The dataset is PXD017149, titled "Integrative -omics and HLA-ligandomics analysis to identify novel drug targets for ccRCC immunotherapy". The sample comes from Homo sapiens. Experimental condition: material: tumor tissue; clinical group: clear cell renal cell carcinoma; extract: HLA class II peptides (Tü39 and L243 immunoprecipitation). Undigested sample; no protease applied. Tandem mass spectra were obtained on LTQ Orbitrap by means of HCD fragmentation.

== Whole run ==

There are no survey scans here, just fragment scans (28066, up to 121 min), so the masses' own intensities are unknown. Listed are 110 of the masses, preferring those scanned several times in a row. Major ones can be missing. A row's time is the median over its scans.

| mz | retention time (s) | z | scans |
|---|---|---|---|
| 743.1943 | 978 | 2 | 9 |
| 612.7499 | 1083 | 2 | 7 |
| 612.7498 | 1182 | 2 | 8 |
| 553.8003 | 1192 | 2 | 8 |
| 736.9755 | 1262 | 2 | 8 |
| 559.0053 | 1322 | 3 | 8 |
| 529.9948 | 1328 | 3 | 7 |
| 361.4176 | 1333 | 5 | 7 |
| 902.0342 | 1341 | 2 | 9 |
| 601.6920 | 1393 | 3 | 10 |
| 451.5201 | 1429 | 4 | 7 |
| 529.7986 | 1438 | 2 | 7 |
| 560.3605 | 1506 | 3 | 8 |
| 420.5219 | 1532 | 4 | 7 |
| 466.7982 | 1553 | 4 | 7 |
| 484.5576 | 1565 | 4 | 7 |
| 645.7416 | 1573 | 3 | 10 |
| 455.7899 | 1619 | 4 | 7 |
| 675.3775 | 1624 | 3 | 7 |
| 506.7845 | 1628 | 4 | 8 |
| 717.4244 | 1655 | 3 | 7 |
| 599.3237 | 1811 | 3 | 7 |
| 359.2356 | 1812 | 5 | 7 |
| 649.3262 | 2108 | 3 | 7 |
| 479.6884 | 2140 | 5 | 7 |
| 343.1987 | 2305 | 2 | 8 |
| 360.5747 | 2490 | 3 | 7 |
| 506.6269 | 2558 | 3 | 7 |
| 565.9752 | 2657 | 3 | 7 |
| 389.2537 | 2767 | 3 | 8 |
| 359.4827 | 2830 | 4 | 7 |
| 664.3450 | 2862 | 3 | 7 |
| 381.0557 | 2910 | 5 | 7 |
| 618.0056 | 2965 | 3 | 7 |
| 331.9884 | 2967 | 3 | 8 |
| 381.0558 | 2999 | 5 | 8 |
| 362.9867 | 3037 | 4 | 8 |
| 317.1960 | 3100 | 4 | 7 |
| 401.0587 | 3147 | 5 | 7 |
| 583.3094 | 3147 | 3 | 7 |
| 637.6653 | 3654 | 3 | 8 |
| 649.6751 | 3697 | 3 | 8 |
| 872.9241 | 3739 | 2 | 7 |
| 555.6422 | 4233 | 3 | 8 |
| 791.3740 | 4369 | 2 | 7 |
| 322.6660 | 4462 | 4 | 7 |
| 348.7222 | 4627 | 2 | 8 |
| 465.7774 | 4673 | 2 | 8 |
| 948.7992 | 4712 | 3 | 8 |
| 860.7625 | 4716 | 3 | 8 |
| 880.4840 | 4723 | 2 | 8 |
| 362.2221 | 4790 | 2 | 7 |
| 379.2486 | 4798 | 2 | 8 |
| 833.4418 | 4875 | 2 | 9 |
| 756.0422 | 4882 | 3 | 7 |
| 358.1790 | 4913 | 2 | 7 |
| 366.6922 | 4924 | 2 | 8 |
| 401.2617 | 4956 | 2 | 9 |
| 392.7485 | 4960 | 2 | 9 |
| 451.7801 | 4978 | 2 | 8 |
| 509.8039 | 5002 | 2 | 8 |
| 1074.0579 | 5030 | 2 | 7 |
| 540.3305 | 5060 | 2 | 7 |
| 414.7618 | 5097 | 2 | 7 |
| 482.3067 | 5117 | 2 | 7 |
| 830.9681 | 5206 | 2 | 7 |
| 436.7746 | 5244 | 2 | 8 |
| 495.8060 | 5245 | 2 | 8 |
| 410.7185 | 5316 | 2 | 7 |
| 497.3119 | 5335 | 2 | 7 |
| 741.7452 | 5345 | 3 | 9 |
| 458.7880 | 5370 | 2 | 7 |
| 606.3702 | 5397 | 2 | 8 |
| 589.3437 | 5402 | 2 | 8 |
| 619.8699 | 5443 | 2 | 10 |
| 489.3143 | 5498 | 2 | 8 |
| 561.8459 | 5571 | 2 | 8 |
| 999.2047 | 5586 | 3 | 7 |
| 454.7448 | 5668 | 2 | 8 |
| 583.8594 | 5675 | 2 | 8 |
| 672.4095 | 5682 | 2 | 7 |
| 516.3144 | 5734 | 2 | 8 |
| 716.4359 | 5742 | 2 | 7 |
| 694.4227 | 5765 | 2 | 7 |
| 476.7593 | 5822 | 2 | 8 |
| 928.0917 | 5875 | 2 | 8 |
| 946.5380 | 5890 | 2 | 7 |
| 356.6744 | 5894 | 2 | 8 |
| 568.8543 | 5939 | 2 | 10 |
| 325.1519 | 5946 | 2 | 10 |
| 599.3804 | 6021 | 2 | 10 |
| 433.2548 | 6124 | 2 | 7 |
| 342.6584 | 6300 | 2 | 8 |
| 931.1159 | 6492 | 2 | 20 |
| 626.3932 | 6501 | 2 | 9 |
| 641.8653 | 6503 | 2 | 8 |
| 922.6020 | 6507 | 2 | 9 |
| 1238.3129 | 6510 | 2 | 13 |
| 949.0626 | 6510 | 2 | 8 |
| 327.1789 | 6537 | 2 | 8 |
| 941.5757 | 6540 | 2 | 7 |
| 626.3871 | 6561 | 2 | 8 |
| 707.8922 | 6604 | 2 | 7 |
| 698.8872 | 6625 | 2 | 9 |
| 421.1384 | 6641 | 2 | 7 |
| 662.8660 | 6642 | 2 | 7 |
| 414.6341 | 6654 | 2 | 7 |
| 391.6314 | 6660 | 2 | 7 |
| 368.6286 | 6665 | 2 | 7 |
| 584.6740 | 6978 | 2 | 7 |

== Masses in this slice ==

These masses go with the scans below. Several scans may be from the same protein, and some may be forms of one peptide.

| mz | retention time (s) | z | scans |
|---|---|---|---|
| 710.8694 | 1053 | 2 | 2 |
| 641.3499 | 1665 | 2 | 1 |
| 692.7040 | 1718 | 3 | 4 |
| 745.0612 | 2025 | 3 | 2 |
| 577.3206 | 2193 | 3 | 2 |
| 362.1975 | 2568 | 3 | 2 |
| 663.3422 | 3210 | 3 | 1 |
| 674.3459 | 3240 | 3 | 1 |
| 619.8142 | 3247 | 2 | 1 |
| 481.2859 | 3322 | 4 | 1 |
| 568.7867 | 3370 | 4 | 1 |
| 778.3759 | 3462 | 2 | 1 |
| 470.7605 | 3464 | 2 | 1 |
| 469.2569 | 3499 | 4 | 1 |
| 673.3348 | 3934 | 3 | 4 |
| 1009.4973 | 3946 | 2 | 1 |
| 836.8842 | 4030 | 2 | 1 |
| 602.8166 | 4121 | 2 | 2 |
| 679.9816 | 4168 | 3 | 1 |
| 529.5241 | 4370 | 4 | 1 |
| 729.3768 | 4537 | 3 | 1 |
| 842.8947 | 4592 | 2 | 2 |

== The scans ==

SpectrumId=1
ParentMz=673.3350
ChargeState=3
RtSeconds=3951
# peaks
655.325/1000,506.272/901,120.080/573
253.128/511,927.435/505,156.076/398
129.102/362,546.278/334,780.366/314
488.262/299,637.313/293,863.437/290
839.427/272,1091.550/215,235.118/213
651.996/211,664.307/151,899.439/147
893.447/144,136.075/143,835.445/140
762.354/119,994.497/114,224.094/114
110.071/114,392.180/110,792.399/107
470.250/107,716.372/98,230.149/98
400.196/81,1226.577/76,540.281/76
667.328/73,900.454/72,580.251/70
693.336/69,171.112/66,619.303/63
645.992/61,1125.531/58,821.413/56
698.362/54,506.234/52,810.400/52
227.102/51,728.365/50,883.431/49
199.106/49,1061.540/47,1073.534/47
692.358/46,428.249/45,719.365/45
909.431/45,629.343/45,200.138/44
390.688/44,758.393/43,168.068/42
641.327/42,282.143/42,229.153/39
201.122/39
Suggested sequence: ERM(+15.99)FLSFPTTKTYFPH
Estimated confidence: firm
Peak annotations: {"Imm-H": 110.071, "Imm-F": 120.080, "Imm-Y": 136.075, "y1": 156.076, "int. PT-CO": 171.112, "int. PT": 199.106, "int. LS": 201.122, "int. TK": 230.149, "y2-H2O": 235.118, "y2": 253.128, "b6²⁺": 390.688, "y3": 400.196, "int. PTTK": 428.249, "int. KTYF": 540.281, "y9²⁺": 546.278, "b4": 580.251, "b5-CH4SO": 629.343, "prec-CH4SO³⁺": 651.996, "y5": 664.307, "prec-H2O³⁺": 667.328, "int. PTTKTY": 692.358, "b5": 693.336, "b6-CH4SO": 716.372, "b12-H2O²⁺": 719.365, "b12²⁺": 728.365, "b6-H2O": 762.354, "b6": 780.366, "y6": 792.399, "b7-CH4SO": 863.437, "b14²⁺": 883.431, "y7": 893.447, "a7": 899.439, "b7-H2O": 909.431, "b7": 927.435, "y8": 994.497, "b9-CH4SO": 1061.540, "y9-H2O": 1073.534, "y9": 1091.550, "b9": 1125.531, "b10": 1226.577}

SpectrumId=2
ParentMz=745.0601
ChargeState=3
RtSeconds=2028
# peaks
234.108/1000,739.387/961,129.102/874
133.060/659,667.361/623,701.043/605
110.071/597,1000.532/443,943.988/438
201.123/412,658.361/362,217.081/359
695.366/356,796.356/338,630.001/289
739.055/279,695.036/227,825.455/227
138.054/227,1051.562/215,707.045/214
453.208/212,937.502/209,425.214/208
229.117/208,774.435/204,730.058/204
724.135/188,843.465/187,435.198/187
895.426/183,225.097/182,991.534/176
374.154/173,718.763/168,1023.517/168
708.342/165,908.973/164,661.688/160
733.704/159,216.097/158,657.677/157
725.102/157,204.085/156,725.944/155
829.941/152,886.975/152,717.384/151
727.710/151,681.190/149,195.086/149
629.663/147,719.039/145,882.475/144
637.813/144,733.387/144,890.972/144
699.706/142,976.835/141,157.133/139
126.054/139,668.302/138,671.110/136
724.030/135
Suggested sequence: DLSHGSAQVKGHGKKVADALTN
Estimated confidence: good
Peak annotations: {"Imm-H": 110.071, "y1": 133.060, "int. HG": 195.086, "a2": 201.123, "y2-H2O": 216.097, "y2-NH3": 217.081, "int. SH": 225.097, "b2": 229.117, "y2": 234.108, "a4": 425.214, "b4-H2O": 435.198, "b4": 453.208, "b13²⁺": 637.813, "b7": 668.302, "prec-H2O³⁺": 739.055, "prec-NH3³⁺": 739.387, "y15-H2O²⁺": 774.435, "b8": 796.356, "y18-NH3²⁺": 882.475, "b9": 895.426, "b19²⁺": 943.988, "b20-H2O²⁺": 991.534, "b20²⁺": 1000.532, "b10": 1023.517}

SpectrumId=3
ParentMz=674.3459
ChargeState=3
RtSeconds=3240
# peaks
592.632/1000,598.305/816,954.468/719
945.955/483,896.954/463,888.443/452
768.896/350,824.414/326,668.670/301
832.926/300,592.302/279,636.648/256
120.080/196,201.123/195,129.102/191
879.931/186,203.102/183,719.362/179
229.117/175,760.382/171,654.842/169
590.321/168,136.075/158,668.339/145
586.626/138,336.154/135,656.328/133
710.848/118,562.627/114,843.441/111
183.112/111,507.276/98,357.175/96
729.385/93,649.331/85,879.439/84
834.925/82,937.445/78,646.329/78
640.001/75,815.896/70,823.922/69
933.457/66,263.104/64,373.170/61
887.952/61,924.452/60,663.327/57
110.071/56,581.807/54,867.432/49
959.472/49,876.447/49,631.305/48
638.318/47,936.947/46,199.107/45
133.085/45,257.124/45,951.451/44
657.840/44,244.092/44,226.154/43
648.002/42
Suggested sequence: LDQQVEEFRRRVEPYG
Estimated confidence: firm
Peak annotations: {"Imm-F": 120.080, "Imm-Y": 136.075, "a2": 201.123, "b2": 229.117, "int. DQ": 244.092, "int. QQ": 257.124, "y3": 336.154, "b3": 357.175, "y9-NH3²⁺": 581.807, "y9²⁺": 590.321, "y14³⁺": 598.305, "y15³⁺": 636.648, "y10-NH3²⁺": 646.329, "y10²⁺": 654.842, "prec-H2O³⁺": 668.339, "prec-NH3³⁺": 668.670, "y11-NH3²⁺": 710.848, "y11²⁺": 719.362, "b11²⁺": 729.385, "y12-NH3²⁺": 760.382, "y12²⁺": 768.896, "y13-H2O²⁺": 823.922, "y13-NH3²⁺": 824.414, "y13²⁺": 832.926, "b13-NH3²⁺": 834.925, "b13²⁺": 843.441, "y14-H2O²⁺": 887.952, "y14-NH3²⁺": 888.443, "y14²⁺": 896.954, "y15-NH3²⁺": 945.955, "y15²⁺": 954.468}

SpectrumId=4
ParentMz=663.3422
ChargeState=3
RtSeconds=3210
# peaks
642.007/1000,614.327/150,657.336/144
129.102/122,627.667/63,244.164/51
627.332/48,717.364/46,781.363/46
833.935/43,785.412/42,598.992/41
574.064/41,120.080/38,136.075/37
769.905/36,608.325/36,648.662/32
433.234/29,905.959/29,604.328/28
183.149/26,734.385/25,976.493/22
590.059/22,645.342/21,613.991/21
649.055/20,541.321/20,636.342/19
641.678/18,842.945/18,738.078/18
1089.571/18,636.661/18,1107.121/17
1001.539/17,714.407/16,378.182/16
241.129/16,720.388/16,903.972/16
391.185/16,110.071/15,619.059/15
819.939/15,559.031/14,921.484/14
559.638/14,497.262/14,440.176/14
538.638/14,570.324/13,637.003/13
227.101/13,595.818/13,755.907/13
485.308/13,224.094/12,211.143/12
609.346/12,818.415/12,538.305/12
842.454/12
Suggested sequence: (-17.03)-QAEQLRRQLTPYAQRM(+15.99)
Estimated confidence: good
Peak annotations: {"Imm-Y": 136.075, "y6²⁺": 391.185, "b7²⁺": 433.234, "b4": 440.176, "b8²⁺": 497.262, "y13³⁺": 559.638, "b10-NH3²⁺": 595.818, "b10²⁺": 604.328, "prec-CH4SO³⁺": 642.007, "prec-H2O³⁺": 657.336, "y6-CH4SO": 717.364, "b12²⁺": 734.385, "b13²⁺": 769.905, "y6": 781.363, "y7-CH4SO": 818.415, "b14²⁺": 833.935, "b8-NH3": 976.493, "b9-NH3": 1089.571}

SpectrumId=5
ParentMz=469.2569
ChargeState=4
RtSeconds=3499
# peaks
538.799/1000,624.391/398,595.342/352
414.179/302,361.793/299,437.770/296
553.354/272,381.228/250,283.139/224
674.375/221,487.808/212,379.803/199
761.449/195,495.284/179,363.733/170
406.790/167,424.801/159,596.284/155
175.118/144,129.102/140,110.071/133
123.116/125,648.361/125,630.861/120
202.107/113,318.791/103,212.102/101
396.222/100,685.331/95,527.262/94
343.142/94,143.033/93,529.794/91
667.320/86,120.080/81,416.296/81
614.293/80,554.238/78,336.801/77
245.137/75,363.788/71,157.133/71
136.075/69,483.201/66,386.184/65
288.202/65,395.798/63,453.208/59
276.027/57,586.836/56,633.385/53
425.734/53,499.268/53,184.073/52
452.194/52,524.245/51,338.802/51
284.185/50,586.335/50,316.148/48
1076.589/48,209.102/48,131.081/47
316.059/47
Suggested sequence: MPNALSALSDLHAHKLR
Estimated confidence: firm
Peak annotations: {"Imm-H": 110.071, "y1": 175.118, "int. HA": 209.102, "int. PN": 212.102, "int. PNA": 283.139, "y2": 288.202, "int. LSD": 316.148, "b3": 343.142, "y6²⁺": 381.228, "a4": 386.184, "int. PNAL": 396.222, "b4": 414.179, "y3": 416.296, "y7²⁺": 437.770, "int. SDLH": 453.208, "y8²⁺": 495.284, "a5": 499.268, "b5": 527.262, "y9-H2O²⁺": 529.794, "y9²⁺": 538.799, "y4": 553.354, "y10-H2O²⁺": 586.335, "y10-H2O²⁺ iso1": 586.836, "y10²⁺": 595.342, "b6-H2O": 596.284, "b6": 614.293, "y5": 624.391, "y11²⁺": 630.861, "b7-H2O": 667.320, "y12²⁺": 674.375, "b7": 685.331, "y6": 761.449, "y9": 1076.589}

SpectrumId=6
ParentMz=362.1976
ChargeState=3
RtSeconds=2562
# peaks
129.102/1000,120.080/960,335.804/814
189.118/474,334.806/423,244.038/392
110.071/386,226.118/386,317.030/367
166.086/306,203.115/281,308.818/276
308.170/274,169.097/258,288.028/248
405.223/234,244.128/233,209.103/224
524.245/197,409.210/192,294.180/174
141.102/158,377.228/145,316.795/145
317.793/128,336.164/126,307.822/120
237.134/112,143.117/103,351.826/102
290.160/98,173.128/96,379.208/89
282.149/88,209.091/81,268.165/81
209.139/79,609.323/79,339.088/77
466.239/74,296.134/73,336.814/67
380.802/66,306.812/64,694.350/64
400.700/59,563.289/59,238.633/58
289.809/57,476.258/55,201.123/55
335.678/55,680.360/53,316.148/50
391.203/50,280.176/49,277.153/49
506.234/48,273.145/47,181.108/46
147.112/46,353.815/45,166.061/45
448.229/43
Suggested sequence: PAVHASLDKF
Estimated confidence: firm
Peak annotations: {"Imm-H": 110.071, "Imm-F": 120.080, "a2": 141.102, "y1": 166.086, "b2": 169.097, "b4²⁺": 203.115, "b5²⁺": 238.633, "b3": 268.165, "b6-H2O²⁺": 273.145, "y2-NH3": 277.153, "b6²⁺": 282.149, "y2": 294.180, "int. HAS": 296.134, "int. AVH": 308.170, "int. SLD": 316.148, "a4": 377.228, "int. AVHA": 379.208, "y7-NH3²⁺": 400.700, "b4": 405.223, "y3": 409.210, "b5": 476.258, "b6": 563.289, "y5": 609.323, "y6": 680.360}

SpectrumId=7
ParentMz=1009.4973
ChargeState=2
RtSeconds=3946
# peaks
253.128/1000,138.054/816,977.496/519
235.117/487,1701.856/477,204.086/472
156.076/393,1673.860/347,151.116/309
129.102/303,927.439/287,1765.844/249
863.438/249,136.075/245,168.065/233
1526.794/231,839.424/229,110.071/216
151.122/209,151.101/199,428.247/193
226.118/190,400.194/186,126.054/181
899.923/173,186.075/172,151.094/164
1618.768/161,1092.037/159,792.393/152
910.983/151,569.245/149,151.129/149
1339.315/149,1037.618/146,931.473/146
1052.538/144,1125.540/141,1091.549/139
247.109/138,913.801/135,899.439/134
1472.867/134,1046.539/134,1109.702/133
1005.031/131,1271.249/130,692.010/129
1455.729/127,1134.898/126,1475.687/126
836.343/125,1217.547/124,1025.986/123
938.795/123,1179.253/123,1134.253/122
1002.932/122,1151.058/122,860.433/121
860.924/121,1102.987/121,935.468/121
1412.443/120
Same neutral mass as scan 1, in a different charge state and at about the same time. Recurring here: that scan's b7, b9, y1, y2, y3, y6 and y9.
Suggested sequence: ERM(+15.99)FLSFPTTKTYFPH
Estimated confidence: good
Peak annotations: {"Imm-H": 110.071, "Imm-Y": 136.075, "y1": 156.076, "y2-H2O": 235.117, "y2": 253.128, "y3": 400.194, "int. PTTK": 428.247, "y6": 792.393, "b7-CH4SO": 863.438, "a7": 899.439, "b7": 927.439, "prec-CH4SO²⁺": 977.496, "y9": 1091.549, "b9": 1125.540, "b12": 1455.729, "b13": 1618.768, "b14-CH4SO": 1701.856, "b14": 1765.844}

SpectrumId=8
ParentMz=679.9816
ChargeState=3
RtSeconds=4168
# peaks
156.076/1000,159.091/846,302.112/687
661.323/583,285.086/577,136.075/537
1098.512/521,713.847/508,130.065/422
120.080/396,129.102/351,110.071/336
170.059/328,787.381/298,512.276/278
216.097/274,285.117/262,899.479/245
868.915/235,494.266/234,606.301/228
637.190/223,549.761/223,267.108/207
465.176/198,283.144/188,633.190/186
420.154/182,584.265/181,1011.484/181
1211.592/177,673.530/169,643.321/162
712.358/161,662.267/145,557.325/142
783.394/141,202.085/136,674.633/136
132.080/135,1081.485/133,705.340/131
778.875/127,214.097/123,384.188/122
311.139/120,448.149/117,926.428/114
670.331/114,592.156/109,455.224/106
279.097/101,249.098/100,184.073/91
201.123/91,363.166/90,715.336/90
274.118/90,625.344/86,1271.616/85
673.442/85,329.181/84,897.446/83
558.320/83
Suggested sequence: WDYFSQLSNNAKEAVEH
Estimated confidence: firm
Peak annotations: {"Imm-H": 110.071, "Imm-F": 120.080, "Imm-Y": 136.075, "y1": 156.076, "Imm-W": 159.091, "int. LS": 201.123, "int. SQ": 216.097, "y2-H2O": 267.108, "a2": 274.118, "int. DY": 279.097, "int. YF-CO": 283.144, "y2": 285.117, "b2": 302.112, "int. YF": 311.139, "int. SQL": 329.181, "int. FSQ": 363.166, "y3": 384.188, "y4": 455.224, "b3": 465.176, "y10²⁺": 549.761, "y5": 584.265, "y11²⁺": 606.301, "y12-H2O²⁺": 661.323, "y12²⁺": 670.331, "y13-NH3²⁺": 705.340, "y6": 712.358, "y13²⁺": 713.847, "y14-NH3²⁺": 778.875, "y7": 783.394, "y14²⁺": 787.381, "y15²⁺": 868.915, "y8": 897.446, "y16²⁺": 926.428, "y9": 1011.484, "y10-NH3": 1081.485, "y10": 1098.512, "y11": 1211.592}

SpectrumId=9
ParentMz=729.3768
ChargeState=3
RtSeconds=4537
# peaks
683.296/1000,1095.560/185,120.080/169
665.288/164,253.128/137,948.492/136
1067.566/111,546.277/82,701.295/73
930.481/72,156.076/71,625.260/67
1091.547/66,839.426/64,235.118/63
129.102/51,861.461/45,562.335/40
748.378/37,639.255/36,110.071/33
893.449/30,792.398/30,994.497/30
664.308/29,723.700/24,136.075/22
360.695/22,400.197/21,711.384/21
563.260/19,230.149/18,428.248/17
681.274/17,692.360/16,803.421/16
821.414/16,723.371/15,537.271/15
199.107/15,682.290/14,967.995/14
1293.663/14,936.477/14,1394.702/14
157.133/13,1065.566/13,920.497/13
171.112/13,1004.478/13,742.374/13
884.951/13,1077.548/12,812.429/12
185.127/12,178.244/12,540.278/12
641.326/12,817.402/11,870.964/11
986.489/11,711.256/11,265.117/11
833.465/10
Against scan 1, the neutral mass is about 168.13 Da heavier. Recurring here: that scan's y2, y3, y5, y6, y7, y8, y9 and y9²⁺. Shifted by that mass: that scan's b4 to 748.378 (b6 here), b5 to 861.461 (b7 here), b6 to 948.492 (b8 here), b7 to 1095.560 (b9 here), b9 to 1293.663 (b11 here).
Suggested sequence: ALERMFLSFPTTKTYFPH
Estimated confidence: firm
Peak annotations: {"Imm-H": 110.071, "Imm-F": 120.080, "Imm-Y": 136.075, "y1": 156.076, "a2": 157.133, "int. PT-CO": 171.112, "b2": 185.127, "int. PT": 199.107, "int. TK": 230.149, "y2-H2O": 235.118, "y2": 253.128, "int. TY": 265.117, "y3": 400.197, "int. PTTK": 428.248, "y9-H2O²⁺": 537.271, "int. KTYF": 540.278, "y9²⁺": 546.277, "y4": 563.260, "y5": 664.308, "int. PTTKTY": 692.360, "prec-H2O³⁺": 723.371, "prec-NH3³⁺": 723.700, "b6": 748.378, "y6": 792.398, "b14-H2O²⁺": 803.421, "b14²⁺": 812.429, "a7": 833.465, "b7": 861.461, "b15-H2O²⁺": 884.951, "y7": 893.449, "a8": 920.497, "b8-H2O": 930.481, "b8": 948.492, "y8": 994.497, "a9": 1067.566, "b9-H2O": 1077.548, "y9": 1091.547, "b9": 1095.560, "b11": 1293.663, "b12": 1394.702}

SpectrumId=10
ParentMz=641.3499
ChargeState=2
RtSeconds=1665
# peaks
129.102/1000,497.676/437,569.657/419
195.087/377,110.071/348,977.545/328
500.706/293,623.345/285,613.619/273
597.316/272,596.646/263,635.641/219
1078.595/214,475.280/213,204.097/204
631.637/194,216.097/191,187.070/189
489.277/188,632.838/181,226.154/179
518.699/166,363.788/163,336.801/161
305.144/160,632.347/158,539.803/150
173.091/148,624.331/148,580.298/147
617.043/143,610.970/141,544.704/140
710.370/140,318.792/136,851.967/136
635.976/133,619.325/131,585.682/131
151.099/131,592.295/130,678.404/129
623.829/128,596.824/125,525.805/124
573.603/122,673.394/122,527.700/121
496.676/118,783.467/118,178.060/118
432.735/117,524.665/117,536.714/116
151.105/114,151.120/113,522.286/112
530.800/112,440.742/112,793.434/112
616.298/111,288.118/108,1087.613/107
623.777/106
Suggested sequence: GHGKKVADALTNA
Estimated confidence: firm
Peak annotations: {"Imm-H": 110.071, "y2-NH3": 187.070, "b2": 195.087, "y2": 204.097, "y3-NH3": 288.118, "y3": 305.144, "b9²⁺": 432.735, "b10²⁺": 489.277, "b11-H2O²⁺": 530.800, "b11²⁺": 539.803, "b12²⁺": 596.824, "prec-H2O²⁺": 632.347, "prec-NH3²⁺": 632.838, "b7": 678.404, "b8": 793.434, "b10": 977.545, "b11": 1078.595, "y11": 1087.613}

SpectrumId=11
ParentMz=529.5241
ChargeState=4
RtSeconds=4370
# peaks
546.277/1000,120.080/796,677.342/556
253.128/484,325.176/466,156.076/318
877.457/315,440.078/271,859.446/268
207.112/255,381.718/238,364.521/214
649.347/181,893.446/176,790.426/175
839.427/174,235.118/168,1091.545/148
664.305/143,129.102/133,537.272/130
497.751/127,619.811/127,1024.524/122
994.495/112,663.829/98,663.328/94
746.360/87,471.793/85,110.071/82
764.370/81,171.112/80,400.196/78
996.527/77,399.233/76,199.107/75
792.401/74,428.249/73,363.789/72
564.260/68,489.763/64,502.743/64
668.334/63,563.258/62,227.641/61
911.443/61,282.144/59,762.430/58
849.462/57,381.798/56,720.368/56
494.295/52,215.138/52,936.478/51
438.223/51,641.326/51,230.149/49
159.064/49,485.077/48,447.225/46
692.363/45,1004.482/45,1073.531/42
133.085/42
Relative to scan 9, this peptide measures about 71.04 Da lighter. The peaks in common include scan 9's y3, y4, y5, y6, y7, y8, y9 and y9²⁺. Moved by the same mass: scan 9's b6 to 677.342 (b5 here), b7 to 790.426 (b6 here), b8 to 877.457 (b7 here), b9 to 1024.524 (b8 here).
Suggested sequence: LERMFLSFPTTKTYFPH
Estimated confidence: firm
Peak annotations: {"Imm-H": 110.071, "Imm-F": 120.080, "y1": 156.076, "int. PT-CO": 171.112, "int. PT": 199.107, "a2": 215.138, "int. TK": 230.149, "y2-H2O": 235.118, "y2": 253.128, "y9³⁺": 364.521, "b3": 399.233, "y3": 400.196, "int. PTTK": 428.249, "y7-H2O²⁺": 438.223, "y7²⁺": 447.225, "y8²⁺": 497.751, "y9-H2O²⁺": 537.272, "y9²⁺": 546.277, "y4": 563.258, "int. ERMF": 564.260, "y10²⁺": 619.811, "a5": 649.347, "y11²⁺": 663.328, "y11²⁺ iso1": 663.829, "y5": 664.305, "b5": 677.342, "int. PTTKTY": 692.363, "a6": 762.430, "b6": 790.426, "y6": 792.401, "a7": 849.462, "b7-H2O": 859.446, "b7": 877.457, "y7": 893.446, "y8": 994.495, "a8": 996.527, "b8": 1024.524, "y9-H2O": 1073.531, "y9": 1091.545}

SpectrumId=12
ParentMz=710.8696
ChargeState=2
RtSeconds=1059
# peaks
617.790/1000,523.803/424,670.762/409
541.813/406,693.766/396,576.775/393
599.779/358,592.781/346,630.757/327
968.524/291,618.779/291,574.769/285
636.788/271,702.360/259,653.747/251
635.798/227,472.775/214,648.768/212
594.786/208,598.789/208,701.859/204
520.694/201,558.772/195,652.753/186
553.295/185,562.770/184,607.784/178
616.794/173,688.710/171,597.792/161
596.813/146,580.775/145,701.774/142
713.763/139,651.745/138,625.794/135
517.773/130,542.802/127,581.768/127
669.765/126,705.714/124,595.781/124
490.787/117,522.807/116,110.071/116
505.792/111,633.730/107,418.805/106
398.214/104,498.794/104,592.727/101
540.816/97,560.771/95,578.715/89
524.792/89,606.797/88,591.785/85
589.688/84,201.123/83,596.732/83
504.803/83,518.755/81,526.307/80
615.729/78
Suggested sequence: DLSHGSAQVKGHGK
Estimated confidence: good
Peak annotations: {"Imm-H": 110.071, "a2": 201.123, "y4": 398.214, "y5": 526.307, "y11²⁺": 553.295, "y12²⁺": 596.813, "prec-H2O²⁺": 701.859, "prec-H2O²⁺ iso1": 702.360, "y10": 968.524}

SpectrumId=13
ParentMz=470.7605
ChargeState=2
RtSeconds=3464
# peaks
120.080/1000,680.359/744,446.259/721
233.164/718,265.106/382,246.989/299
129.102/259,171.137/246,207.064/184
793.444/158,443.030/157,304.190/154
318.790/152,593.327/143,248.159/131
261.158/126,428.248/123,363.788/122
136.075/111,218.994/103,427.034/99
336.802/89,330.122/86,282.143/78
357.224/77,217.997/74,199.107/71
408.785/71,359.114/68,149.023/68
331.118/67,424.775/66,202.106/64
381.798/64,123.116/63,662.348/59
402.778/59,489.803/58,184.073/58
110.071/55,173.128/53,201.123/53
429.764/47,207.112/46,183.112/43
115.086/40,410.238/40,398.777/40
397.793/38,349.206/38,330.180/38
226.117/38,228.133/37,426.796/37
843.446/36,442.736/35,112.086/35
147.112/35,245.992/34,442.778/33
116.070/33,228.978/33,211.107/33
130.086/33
Suggested sequence: FLSFPTTK
Estimated confidence: firm
Peak annotations: {"Imm-F": 120.080, "y1-H2O": 129.102, "y1-NH3": 130.086, "y1": 147.112, "int. LS-CO": 173.128, "int. LS-H2O": 183.112, "int. PT": 199.107, "int. LS": 201.123, "a2": 233.164, "y2": 248.159, "b2": 261.158, "b3-H2O": 330.180, "y3": 349.206, "y4-H2O": 428.248, "y4": 446.259, "y5": 593.327, "y6-H2O": 662.348, "y6": 680.359, "y7": 793.444}

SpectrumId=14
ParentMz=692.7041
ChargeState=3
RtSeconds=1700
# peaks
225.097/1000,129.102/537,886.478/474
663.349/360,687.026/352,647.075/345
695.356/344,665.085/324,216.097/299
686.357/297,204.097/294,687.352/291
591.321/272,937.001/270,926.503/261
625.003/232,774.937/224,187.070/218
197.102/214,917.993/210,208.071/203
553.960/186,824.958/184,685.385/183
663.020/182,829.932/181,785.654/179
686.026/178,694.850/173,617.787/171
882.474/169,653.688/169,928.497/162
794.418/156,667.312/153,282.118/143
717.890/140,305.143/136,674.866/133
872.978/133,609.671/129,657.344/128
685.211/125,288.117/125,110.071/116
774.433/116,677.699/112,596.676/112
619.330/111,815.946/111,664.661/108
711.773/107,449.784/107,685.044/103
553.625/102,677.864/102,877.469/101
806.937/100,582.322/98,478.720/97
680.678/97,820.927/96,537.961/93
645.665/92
Compared with scan 10, the neutral mass is about 794.41 Da heavier. Shared peaks include that scan's y2 and y3. Moved by the same mass, divided by the ion's charge: that scan's b9²⁺ to 829.932 (b17²⁺ here), b10²⁺ to 886.478 (b18²⁺ here), b11²⁺ to 937.001 (b19²⁺ here).
Suggested sequence: SHGSAQVKGHGKKVADALTNA
Estimated confidence: good
Peak annotations: {"Imm-H": 110.071, "y2-NH3": 187.070, "a2": 197.102, "y2": 204.097, "int. GSA": 216.097, "b2": 225.097, "b3": 282.118, "y3-NH3": 288.117, "y3": 305.143, "b7": 667.312, "prec-NH3³⁺": 687.026, "b16²⁺": 794.418, "b17-H2O²⁺": 820.927, "b17²⁺": 829.932, "b18-H2O²⁺": 877.469, "b18²⁺": 886.478, "y19-NH3²⁺": 917.993, "y19²⁺": 926.503, "b19²⁺": 937.001}

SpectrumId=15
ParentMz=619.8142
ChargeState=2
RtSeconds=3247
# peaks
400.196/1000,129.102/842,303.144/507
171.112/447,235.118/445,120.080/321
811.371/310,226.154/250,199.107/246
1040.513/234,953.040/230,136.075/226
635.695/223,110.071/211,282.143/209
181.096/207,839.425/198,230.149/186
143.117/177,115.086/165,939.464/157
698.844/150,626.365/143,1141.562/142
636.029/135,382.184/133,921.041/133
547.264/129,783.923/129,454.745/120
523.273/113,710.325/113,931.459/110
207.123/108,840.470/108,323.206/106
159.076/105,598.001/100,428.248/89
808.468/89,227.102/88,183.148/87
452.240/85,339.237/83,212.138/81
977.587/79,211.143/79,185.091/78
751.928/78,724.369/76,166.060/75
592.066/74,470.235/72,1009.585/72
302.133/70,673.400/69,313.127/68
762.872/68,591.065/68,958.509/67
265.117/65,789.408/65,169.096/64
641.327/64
Suggested sequence: PTTKTYFPHF
Estimated confidence: firm
Peak annotations: {"Imm-H": 110.071, "Imm-F": 120.080, "Imm-Y": 136.075, "a2": 171.112, "b2-H2O": 181.096, "b2": 199.107, "int. PH-CO": 207.123, "int. TK-H2O": 212.138, "int. TK": 230.149, "int. PH": 235.118, "int. TY": 265.117, "b3-H2O": 282.143, "y2": 303.144, "y3-H2O": 382.184, "y3": 400.196, "b4": 428.248, "y7²⁺": 470.235, "y4": 547.264, "y5": 710.325, "y6": 811.371, "b7": 839.425, "y7": 939.464, "y8": 1040.513, "y9": 1141.562}

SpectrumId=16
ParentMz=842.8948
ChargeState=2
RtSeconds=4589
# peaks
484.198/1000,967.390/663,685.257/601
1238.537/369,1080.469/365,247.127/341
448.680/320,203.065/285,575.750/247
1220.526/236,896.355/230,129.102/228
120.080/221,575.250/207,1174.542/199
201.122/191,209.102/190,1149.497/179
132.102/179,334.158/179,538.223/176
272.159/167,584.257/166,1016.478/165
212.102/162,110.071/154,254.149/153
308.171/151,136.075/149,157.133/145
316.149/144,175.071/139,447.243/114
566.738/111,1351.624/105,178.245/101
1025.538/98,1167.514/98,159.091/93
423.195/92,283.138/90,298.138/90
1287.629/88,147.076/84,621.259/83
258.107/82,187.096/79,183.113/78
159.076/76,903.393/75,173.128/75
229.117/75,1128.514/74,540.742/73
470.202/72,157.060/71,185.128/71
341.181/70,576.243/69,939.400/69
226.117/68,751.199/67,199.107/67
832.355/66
Suggested sequence: AHVDDM(+15.99)PNALSALSDL
Estimated confidence: firm
Peak annotations: {"Imm-H": 110.071, "y1": 132.102, "int. AL-CO": 157.133, "int. SA": 159.076, "int. LS-CO": 173.128, "int. SD-CO": 175.071, "int. LS-H2O": 183.113, "int. AL": 185.128, "int. LS": 201.122, "int. SD": 203.065, "b2": 209.102, "int. PN": 212.102, "y2-H2O": 229.117, "y2": 247.127, "int. ALS-H2O": 254.149, "int. ALS": 272.159, "int. PNA": 283.138, "b3": 308.171, "y3-H2O": 316.149, "y3": 334.158, "b4": 423.195, "y4": 447.243, "b8²⁺": 448.680, "b9²⁺": 484.198, "b5": 538.223, "b10²⁺": 540.742, "b11-H2O²⁺": 575.250, "b11-NH3²⁺": 575.750, "b11²⁺": 584.257, "b6-CH4SO": 621.259, "b6": 685.257, "b8-CH4SO": 832.355, "b8": 896.355, "b9-CH4SO": 903.393, "a9": 939.400, "b9": 967.390, "b10-CH4SO": 1016.478, "b10": 1080.469, "b11-H2O": 1149.497, "b11": 1167.514, "b12-CH4SO": 1174.542, "b12-H2O": 1220.526, "b12": 1238.537, "b13-CH4SO": 1287.629, "b13": 1351.624}

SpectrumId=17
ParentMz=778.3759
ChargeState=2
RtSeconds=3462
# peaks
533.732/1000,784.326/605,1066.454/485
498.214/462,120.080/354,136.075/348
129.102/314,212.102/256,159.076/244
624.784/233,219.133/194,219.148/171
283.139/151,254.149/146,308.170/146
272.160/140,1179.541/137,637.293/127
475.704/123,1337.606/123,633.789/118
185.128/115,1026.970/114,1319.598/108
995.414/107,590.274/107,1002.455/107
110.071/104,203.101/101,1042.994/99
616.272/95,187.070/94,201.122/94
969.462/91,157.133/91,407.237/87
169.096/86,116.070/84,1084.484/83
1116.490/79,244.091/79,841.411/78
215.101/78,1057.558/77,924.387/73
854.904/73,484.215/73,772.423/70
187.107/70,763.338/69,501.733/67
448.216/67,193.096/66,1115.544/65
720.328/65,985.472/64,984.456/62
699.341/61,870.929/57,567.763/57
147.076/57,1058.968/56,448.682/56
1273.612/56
Suggested sequence: VAHVDDM(+15.99)PNALSALS
Estimated confidence: firm
Peak annotations: {"Imm-H": 110.071, "int. AL-CO": 157.133, "int. SA": 159.076, "int. AL": 185.128, "int. VD-CO": 187.107, "y2-H2O": 201.122, "int. PN": 212.102, "int. VD": 215.101, "y2": 219.133, "y3-H2O": 272.160, "int. PNA": 283.139, "b3": 308.170, "b4": 407.237, "b9²⁺": 498.214, "b10²⁺": 533.732, "b11²⁺": 590.274, "b12-H2O²⁺": 624.784, "b12²⁺": 633.789, "b6": 637.293, "y14-NH3²⁺": 720.328, "y8": 772.423, "b7": 784.326, "b9": 995.414, "b10-CH4SO": 1002.455, "b10": 1066.454, "b11-CH4SO": 1115.544, "b11": 1179.541, "b13-CH4SO": 1273.612, "b13-H2O": 1319.598, "b13": 1337.606}

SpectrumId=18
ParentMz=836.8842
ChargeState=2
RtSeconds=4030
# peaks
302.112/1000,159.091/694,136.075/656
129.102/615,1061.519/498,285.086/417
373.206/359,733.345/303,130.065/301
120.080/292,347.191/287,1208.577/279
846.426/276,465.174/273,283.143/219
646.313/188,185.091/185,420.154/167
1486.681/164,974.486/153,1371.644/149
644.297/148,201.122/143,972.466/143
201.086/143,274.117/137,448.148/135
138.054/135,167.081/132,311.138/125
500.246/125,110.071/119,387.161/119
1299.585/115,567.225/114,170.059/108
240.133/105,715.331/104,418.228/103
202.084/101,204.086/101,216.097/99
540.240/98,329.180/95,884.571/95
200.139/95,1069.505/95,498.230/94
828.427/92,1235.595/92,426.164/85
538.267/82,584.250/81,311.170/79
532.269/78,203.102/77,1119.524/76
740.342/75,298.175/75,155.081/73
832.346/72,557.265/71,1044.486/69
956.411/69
Against scan 8, this peptide measures about 365.17 Da lighter. The peaks in common include scan 8's b2 and b3. Shifted by that mass: scan 8's y6 to 347.191 (y3 here), y7 to 418.228 (y4 here), y8 to 532.269 (y5 here), y9 to 646.313 (y6 here), y10 to 733.345 (y7 here).
Suggested sequence: WDYFSQLSNNAKEA
Estimated confidence: firm
Peak annotations: {"Imm-F": 120.080, "Imm-Y": 136.075, "Imm-W": 159.091, "int. AK": 200.139, "y2-H2O": 201.086, "int. LS": 201.122, "int. SQ": 216.097, "a2": 274.117, "int. YF-CO": 283.143, "b2": 302.112, "int. YF": 311.138, "y3-H2O": 329.180, "y3": 347.191, "int. SNNA": 387.161, "y4": 418.228, "int. DYF": 426.164, "b3": 465.174, "y5": 532.269, "y6": 646.313, "y7-H2O": 715.331, "y7": 733.345, "y8": 846.426, "y9": 974.486, "y10-NH3": 1044.486, "y10": 1061.519, "y11": 1208.577, "y12": 1371.644, "y13": 1486.681}

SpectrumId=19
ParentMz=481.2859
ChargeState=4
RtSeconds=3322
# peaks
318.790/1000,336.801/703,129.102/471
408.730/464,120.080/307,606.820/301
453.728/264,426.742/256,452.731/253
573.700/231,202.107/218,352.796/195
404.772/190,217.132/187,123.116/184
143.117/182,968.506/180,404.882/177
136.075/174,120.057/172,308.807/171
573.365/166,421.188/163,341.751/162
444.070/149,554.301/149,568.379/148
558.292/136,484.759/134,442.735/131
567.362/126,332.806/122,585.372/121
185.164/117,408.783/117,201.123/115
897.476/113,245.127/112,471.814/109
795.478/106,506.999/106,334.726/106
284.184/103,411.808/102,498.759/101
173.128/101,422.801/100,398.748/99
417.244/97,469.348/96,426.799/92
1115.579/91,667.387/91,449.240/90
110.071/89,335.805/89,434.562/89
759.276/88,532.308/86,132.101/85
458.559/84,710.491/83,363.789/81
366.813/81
Suggested sequence: LQKKLVPFATELHERL
Estimated confidence: firm
Peak annotations: {"Imm-H": 110.071, "Imm-F": 120.080, "y1": 132.101, "y10³⁺": 404.882, "y3": 417.244, "y7²⁺": 449.240, "y8²⁺": 484.759, "y4": 554.301, "y9²⁺": 558.292, "y10²⁺": 606.820, "y5": 667.387, "b6": 710.491, "y7": 897.476, "y8": 968.506, "y9": 1115.579}

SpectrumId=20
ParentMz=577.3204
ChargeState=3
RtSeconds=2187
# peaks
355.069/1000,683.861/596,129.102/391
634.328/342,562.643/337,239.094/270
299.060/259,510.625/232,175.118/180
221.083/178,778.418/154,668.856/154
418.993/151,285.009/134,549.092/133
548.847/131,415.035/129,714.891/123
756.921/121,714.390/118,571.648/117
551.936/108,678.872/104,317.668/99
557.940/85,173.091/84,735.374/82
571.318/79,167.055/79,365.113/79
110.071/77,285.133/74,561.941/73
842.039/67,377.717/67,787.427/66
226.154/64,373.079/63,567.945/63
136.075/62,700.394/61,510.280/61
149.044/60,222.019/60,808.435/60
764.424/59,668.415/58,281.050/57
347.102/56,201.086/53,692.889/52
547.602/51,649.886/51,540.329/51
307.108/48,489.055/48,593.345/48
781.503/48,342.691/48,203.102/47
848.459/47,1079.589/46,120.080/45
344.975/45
Suggested sequence: AEQLRRQLTPYAQR
Estimated confidence: firm
Peak annotations: {"Imm-Y": 136.075, "a2": 173.091, "y1": 175.118, "b2": 201.086, "y5²⁺": 317.668, "b6²⁺": 377.717, "y12³⁺": 510.625, "prec-H2O³⁺": 571.318, "prec-NH3³⁺": 571.648, "y5": 634.328, "b11²⁺": 678.872, "y11-NH3²⁺": 692.889, "b12²⁺": 714.390, "b12²⁺ iso1": 714.891, "y6": 735.374, "y12-NH3²⁺": 756.921, "b13²⁺": 778.418, "y7": 848.459, "b9-NH3": 1079.589}

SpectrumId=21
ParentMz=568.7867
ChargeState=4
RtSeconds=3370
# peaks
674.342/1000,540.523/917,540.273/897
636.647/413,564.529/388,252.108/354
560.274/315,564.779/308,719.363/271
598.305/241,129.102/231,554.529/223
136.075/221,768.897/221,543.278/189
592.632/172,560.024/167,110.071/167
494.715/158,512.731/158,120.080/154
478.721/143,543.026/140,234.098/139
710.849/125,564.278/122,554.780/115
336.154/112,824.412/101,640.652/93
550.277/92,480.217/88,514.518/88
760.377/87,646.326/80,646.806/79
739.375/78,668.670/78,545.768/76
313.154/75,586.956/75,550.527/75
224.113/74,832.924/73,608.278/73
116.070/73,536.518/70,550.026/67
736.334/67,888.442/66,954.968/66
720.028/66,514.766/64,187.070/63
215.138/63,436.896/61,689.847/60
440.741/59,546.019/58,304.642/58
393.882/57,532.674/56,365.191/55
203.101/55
Compared with scan 3, the neutral mass is about 251.10 Da heavier. The peaks in common include that scan's y3, y11²⁺, y12²⁺, y13²⁺, y14³⁺ and y15³⁺. Shifted by that mass: scan 3's b2 to 480.217 (b5 here), b3 to 608.278 (b6 here).
Suggested sequence: GGHLDQQVEEFRRRVEPYG
Estimated confidence: firm
Peak annotations: {"Imm-H": 110.071, "Imm-F": 120.080, "Imm-Y": 136.075, "a3": 224.113, "b3-H2O": 234.098, "b3": 252.108, "b6²⁺": 304.642, "y3": 336.154, "b4": 365.191, "y9³⁺": 393.882, "y10³⁺": 436.896, "b5": 480.217, "y17⁴⁺": 540.273, "y17⁴⁺ iso1": 540.523, "y18⁴⁺": 554.529, "y18⁴⁺ iso1": 554.780, "prec-H2O⁴⁺": 564.278, "prec-NH3⁴⁺": 564.529, "prec-NH3⁴⁺ iso1": 564.779, "y14³⁺": 598.305, "b6": 608.278, "y15³⁺": 636.647, "b16³⁺": 646.326, "y16³⁺": 674.342, "y11-NH3²⁺": 710.849, "y11²⁺": 719.363, "y17³⁺": 720.028, "b7": 736.334, "y12-NH3²⁺": 760.377, "y12²⁺": 768.897, "y13-NH3²⁺": 824.412, "y13²⁺": 832.924, "y14-NH3²⁺": 888.442}

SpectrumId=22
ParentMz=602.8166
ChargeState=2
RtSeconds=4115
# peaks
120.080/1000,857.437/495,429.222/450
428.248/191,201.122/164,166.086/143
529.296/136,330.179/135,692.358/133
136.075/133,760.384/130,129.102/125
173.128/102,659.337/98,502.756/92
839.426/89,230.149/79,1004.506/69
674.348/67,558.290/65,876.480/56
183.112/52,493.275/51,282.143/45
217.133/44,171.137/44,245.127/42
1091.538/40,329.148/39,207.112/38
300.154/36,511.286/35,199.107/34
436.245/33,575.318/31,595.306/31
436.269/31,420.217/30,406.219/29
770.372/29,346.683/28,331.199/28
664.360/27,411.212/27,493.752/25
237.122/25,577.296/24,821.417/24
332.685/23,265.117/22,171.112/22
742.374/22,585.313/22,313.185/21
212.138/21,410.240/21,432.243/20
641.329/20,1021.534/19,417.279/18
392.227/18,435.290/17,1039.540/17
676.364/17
Suggested sequence: LSFPTTKTYF
Estimated confidence: firm
Peak annotations: {"Imm-F": 120.080, "Imm-Y": 136.075, "y1": 166.086, "int. PT-CO": 171.112, "a2": 173.128, "b2-H2O": 183.112, "int. PT": 199.107, "b2": 201.122, "int. TK-H2O": 212.138, "int. FP-CO": 217.133, "int. TK": 230.149, "int. TY-CO": 237.122, "int. FP": 245.127, "int. TY": 265.117, "int. PTT-H2O": 282.143, "int. PTT": 300.154, "y2": 329.148, "y7-H2O²⁺": 420.217, "int. PTTK": 428.248, "y7²⁺": 429.222, "int. TTKT": 432.243, "y8-H2O²⁺": 493.752, "y8²⁺": 502.756, "int. PTTKT": 529.296, "y4": 558.290, "y5-H2O": 641.329, "y5": 659.337, "int. PTTKTY": 692.358, "y6-H2O": 742.374, "y6": 760.384, "y7-H2O": 839.426, "y7": 857.437, "b8": 876.480, "y8": 1004.506, "b9-H2O": 1021.534, "b9": 1039.540, "y9": 1091.538}

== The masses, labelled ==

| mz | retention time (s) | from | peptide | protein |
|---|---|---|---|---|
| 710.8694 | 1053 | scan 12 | DLSHGSAQVKGHGK | HBA1 (or a close relative) |
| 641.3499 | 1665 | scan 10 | GHGKKVADALTNA | HBA1 (or a close relative) |
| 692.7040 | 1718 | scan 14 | SHGSAQVKGHGKKVADALTNA | HBA1 (or a close relative) |
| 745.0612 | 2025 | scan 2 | DLSHGSAQVKGHGKKVADALTN | HBA1 (or a close relative) |
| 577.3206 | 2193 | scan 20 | AEQLRRQLTPYAQR | APOA4 |
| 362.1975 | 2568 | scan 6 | PAVHASLDKF | HBA1 (or a close relative) |
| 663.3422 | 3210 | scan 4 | (-17.03)-QAEQLRRQLTPYAQRM(+15.99) | APOA4 |
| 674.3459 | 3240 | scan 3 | LDQQVEEFRRRVEPYG | APOA4 |
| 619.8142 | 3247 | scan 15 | PTTKTYFPHF | HBA1 (or a close relative) |
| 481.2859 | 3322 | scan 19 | LQKKLVPFATELHERL | APOA4 |
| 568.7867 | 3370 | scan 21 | GGHLDQQVEEFRRRVEPYG | APOA4 |
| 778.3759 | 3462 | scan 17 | VAHVDDM(+15.99)PNALSALS | HBA1 (or a close relative) |
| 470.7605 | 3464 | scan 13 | FLSFPTTK | HBA1 (or a close relative) |
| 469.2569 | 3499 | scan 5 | MPNALSALSDLHAHKLR | HBA1 (or a close relative) |
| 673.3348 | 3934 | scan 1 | ERM(+15.99)FLSFPTTKTYFPH | HBA1 (or a close relative) |
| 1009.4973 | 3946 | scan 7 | ERM(+15.99)FLSFPTTKTYFPH | HBA1 (or a close relative) |
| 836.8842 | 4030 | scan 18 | WDYFSQLSNNAKEA | APOA4 |
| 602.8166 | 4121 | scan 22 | LSFPTTKTYF | HBA1 (or a close relative) |
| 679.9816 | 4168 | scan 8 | WDYFSQLSNNAKEAVEH | APOA4 |
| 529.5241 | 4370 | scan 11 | LERMFLSFPTTKTYFPH | HBA1 (or a close relative) |
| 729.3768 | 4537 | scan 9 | ALERMFLSFPTTKTYFPH | HBA1 (or a close relative) |
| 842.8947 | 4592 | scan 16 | AHVDDM(+15.99)PNALSALSDL | HBA1 (or a close relative) |

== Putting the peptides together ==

- Scans 1, 2, 5, 6, 7, 9, 10, 11, 12, 13, 14, 15, 16, 17 and 22: 14 peptides of Hemoglobin subunit alpha (HBA1, P69905). These scans cover residues 29-93 and 120-129 of its 142 residues.
- Scans 3, 4, 8, 18, 19, 20 and 21: 7 peptides of Apolipoprotein A-IV (APOA4, P06727). These scans cover residues 32-48, 76-91, 149-164 and 293-311 of its 396 residues.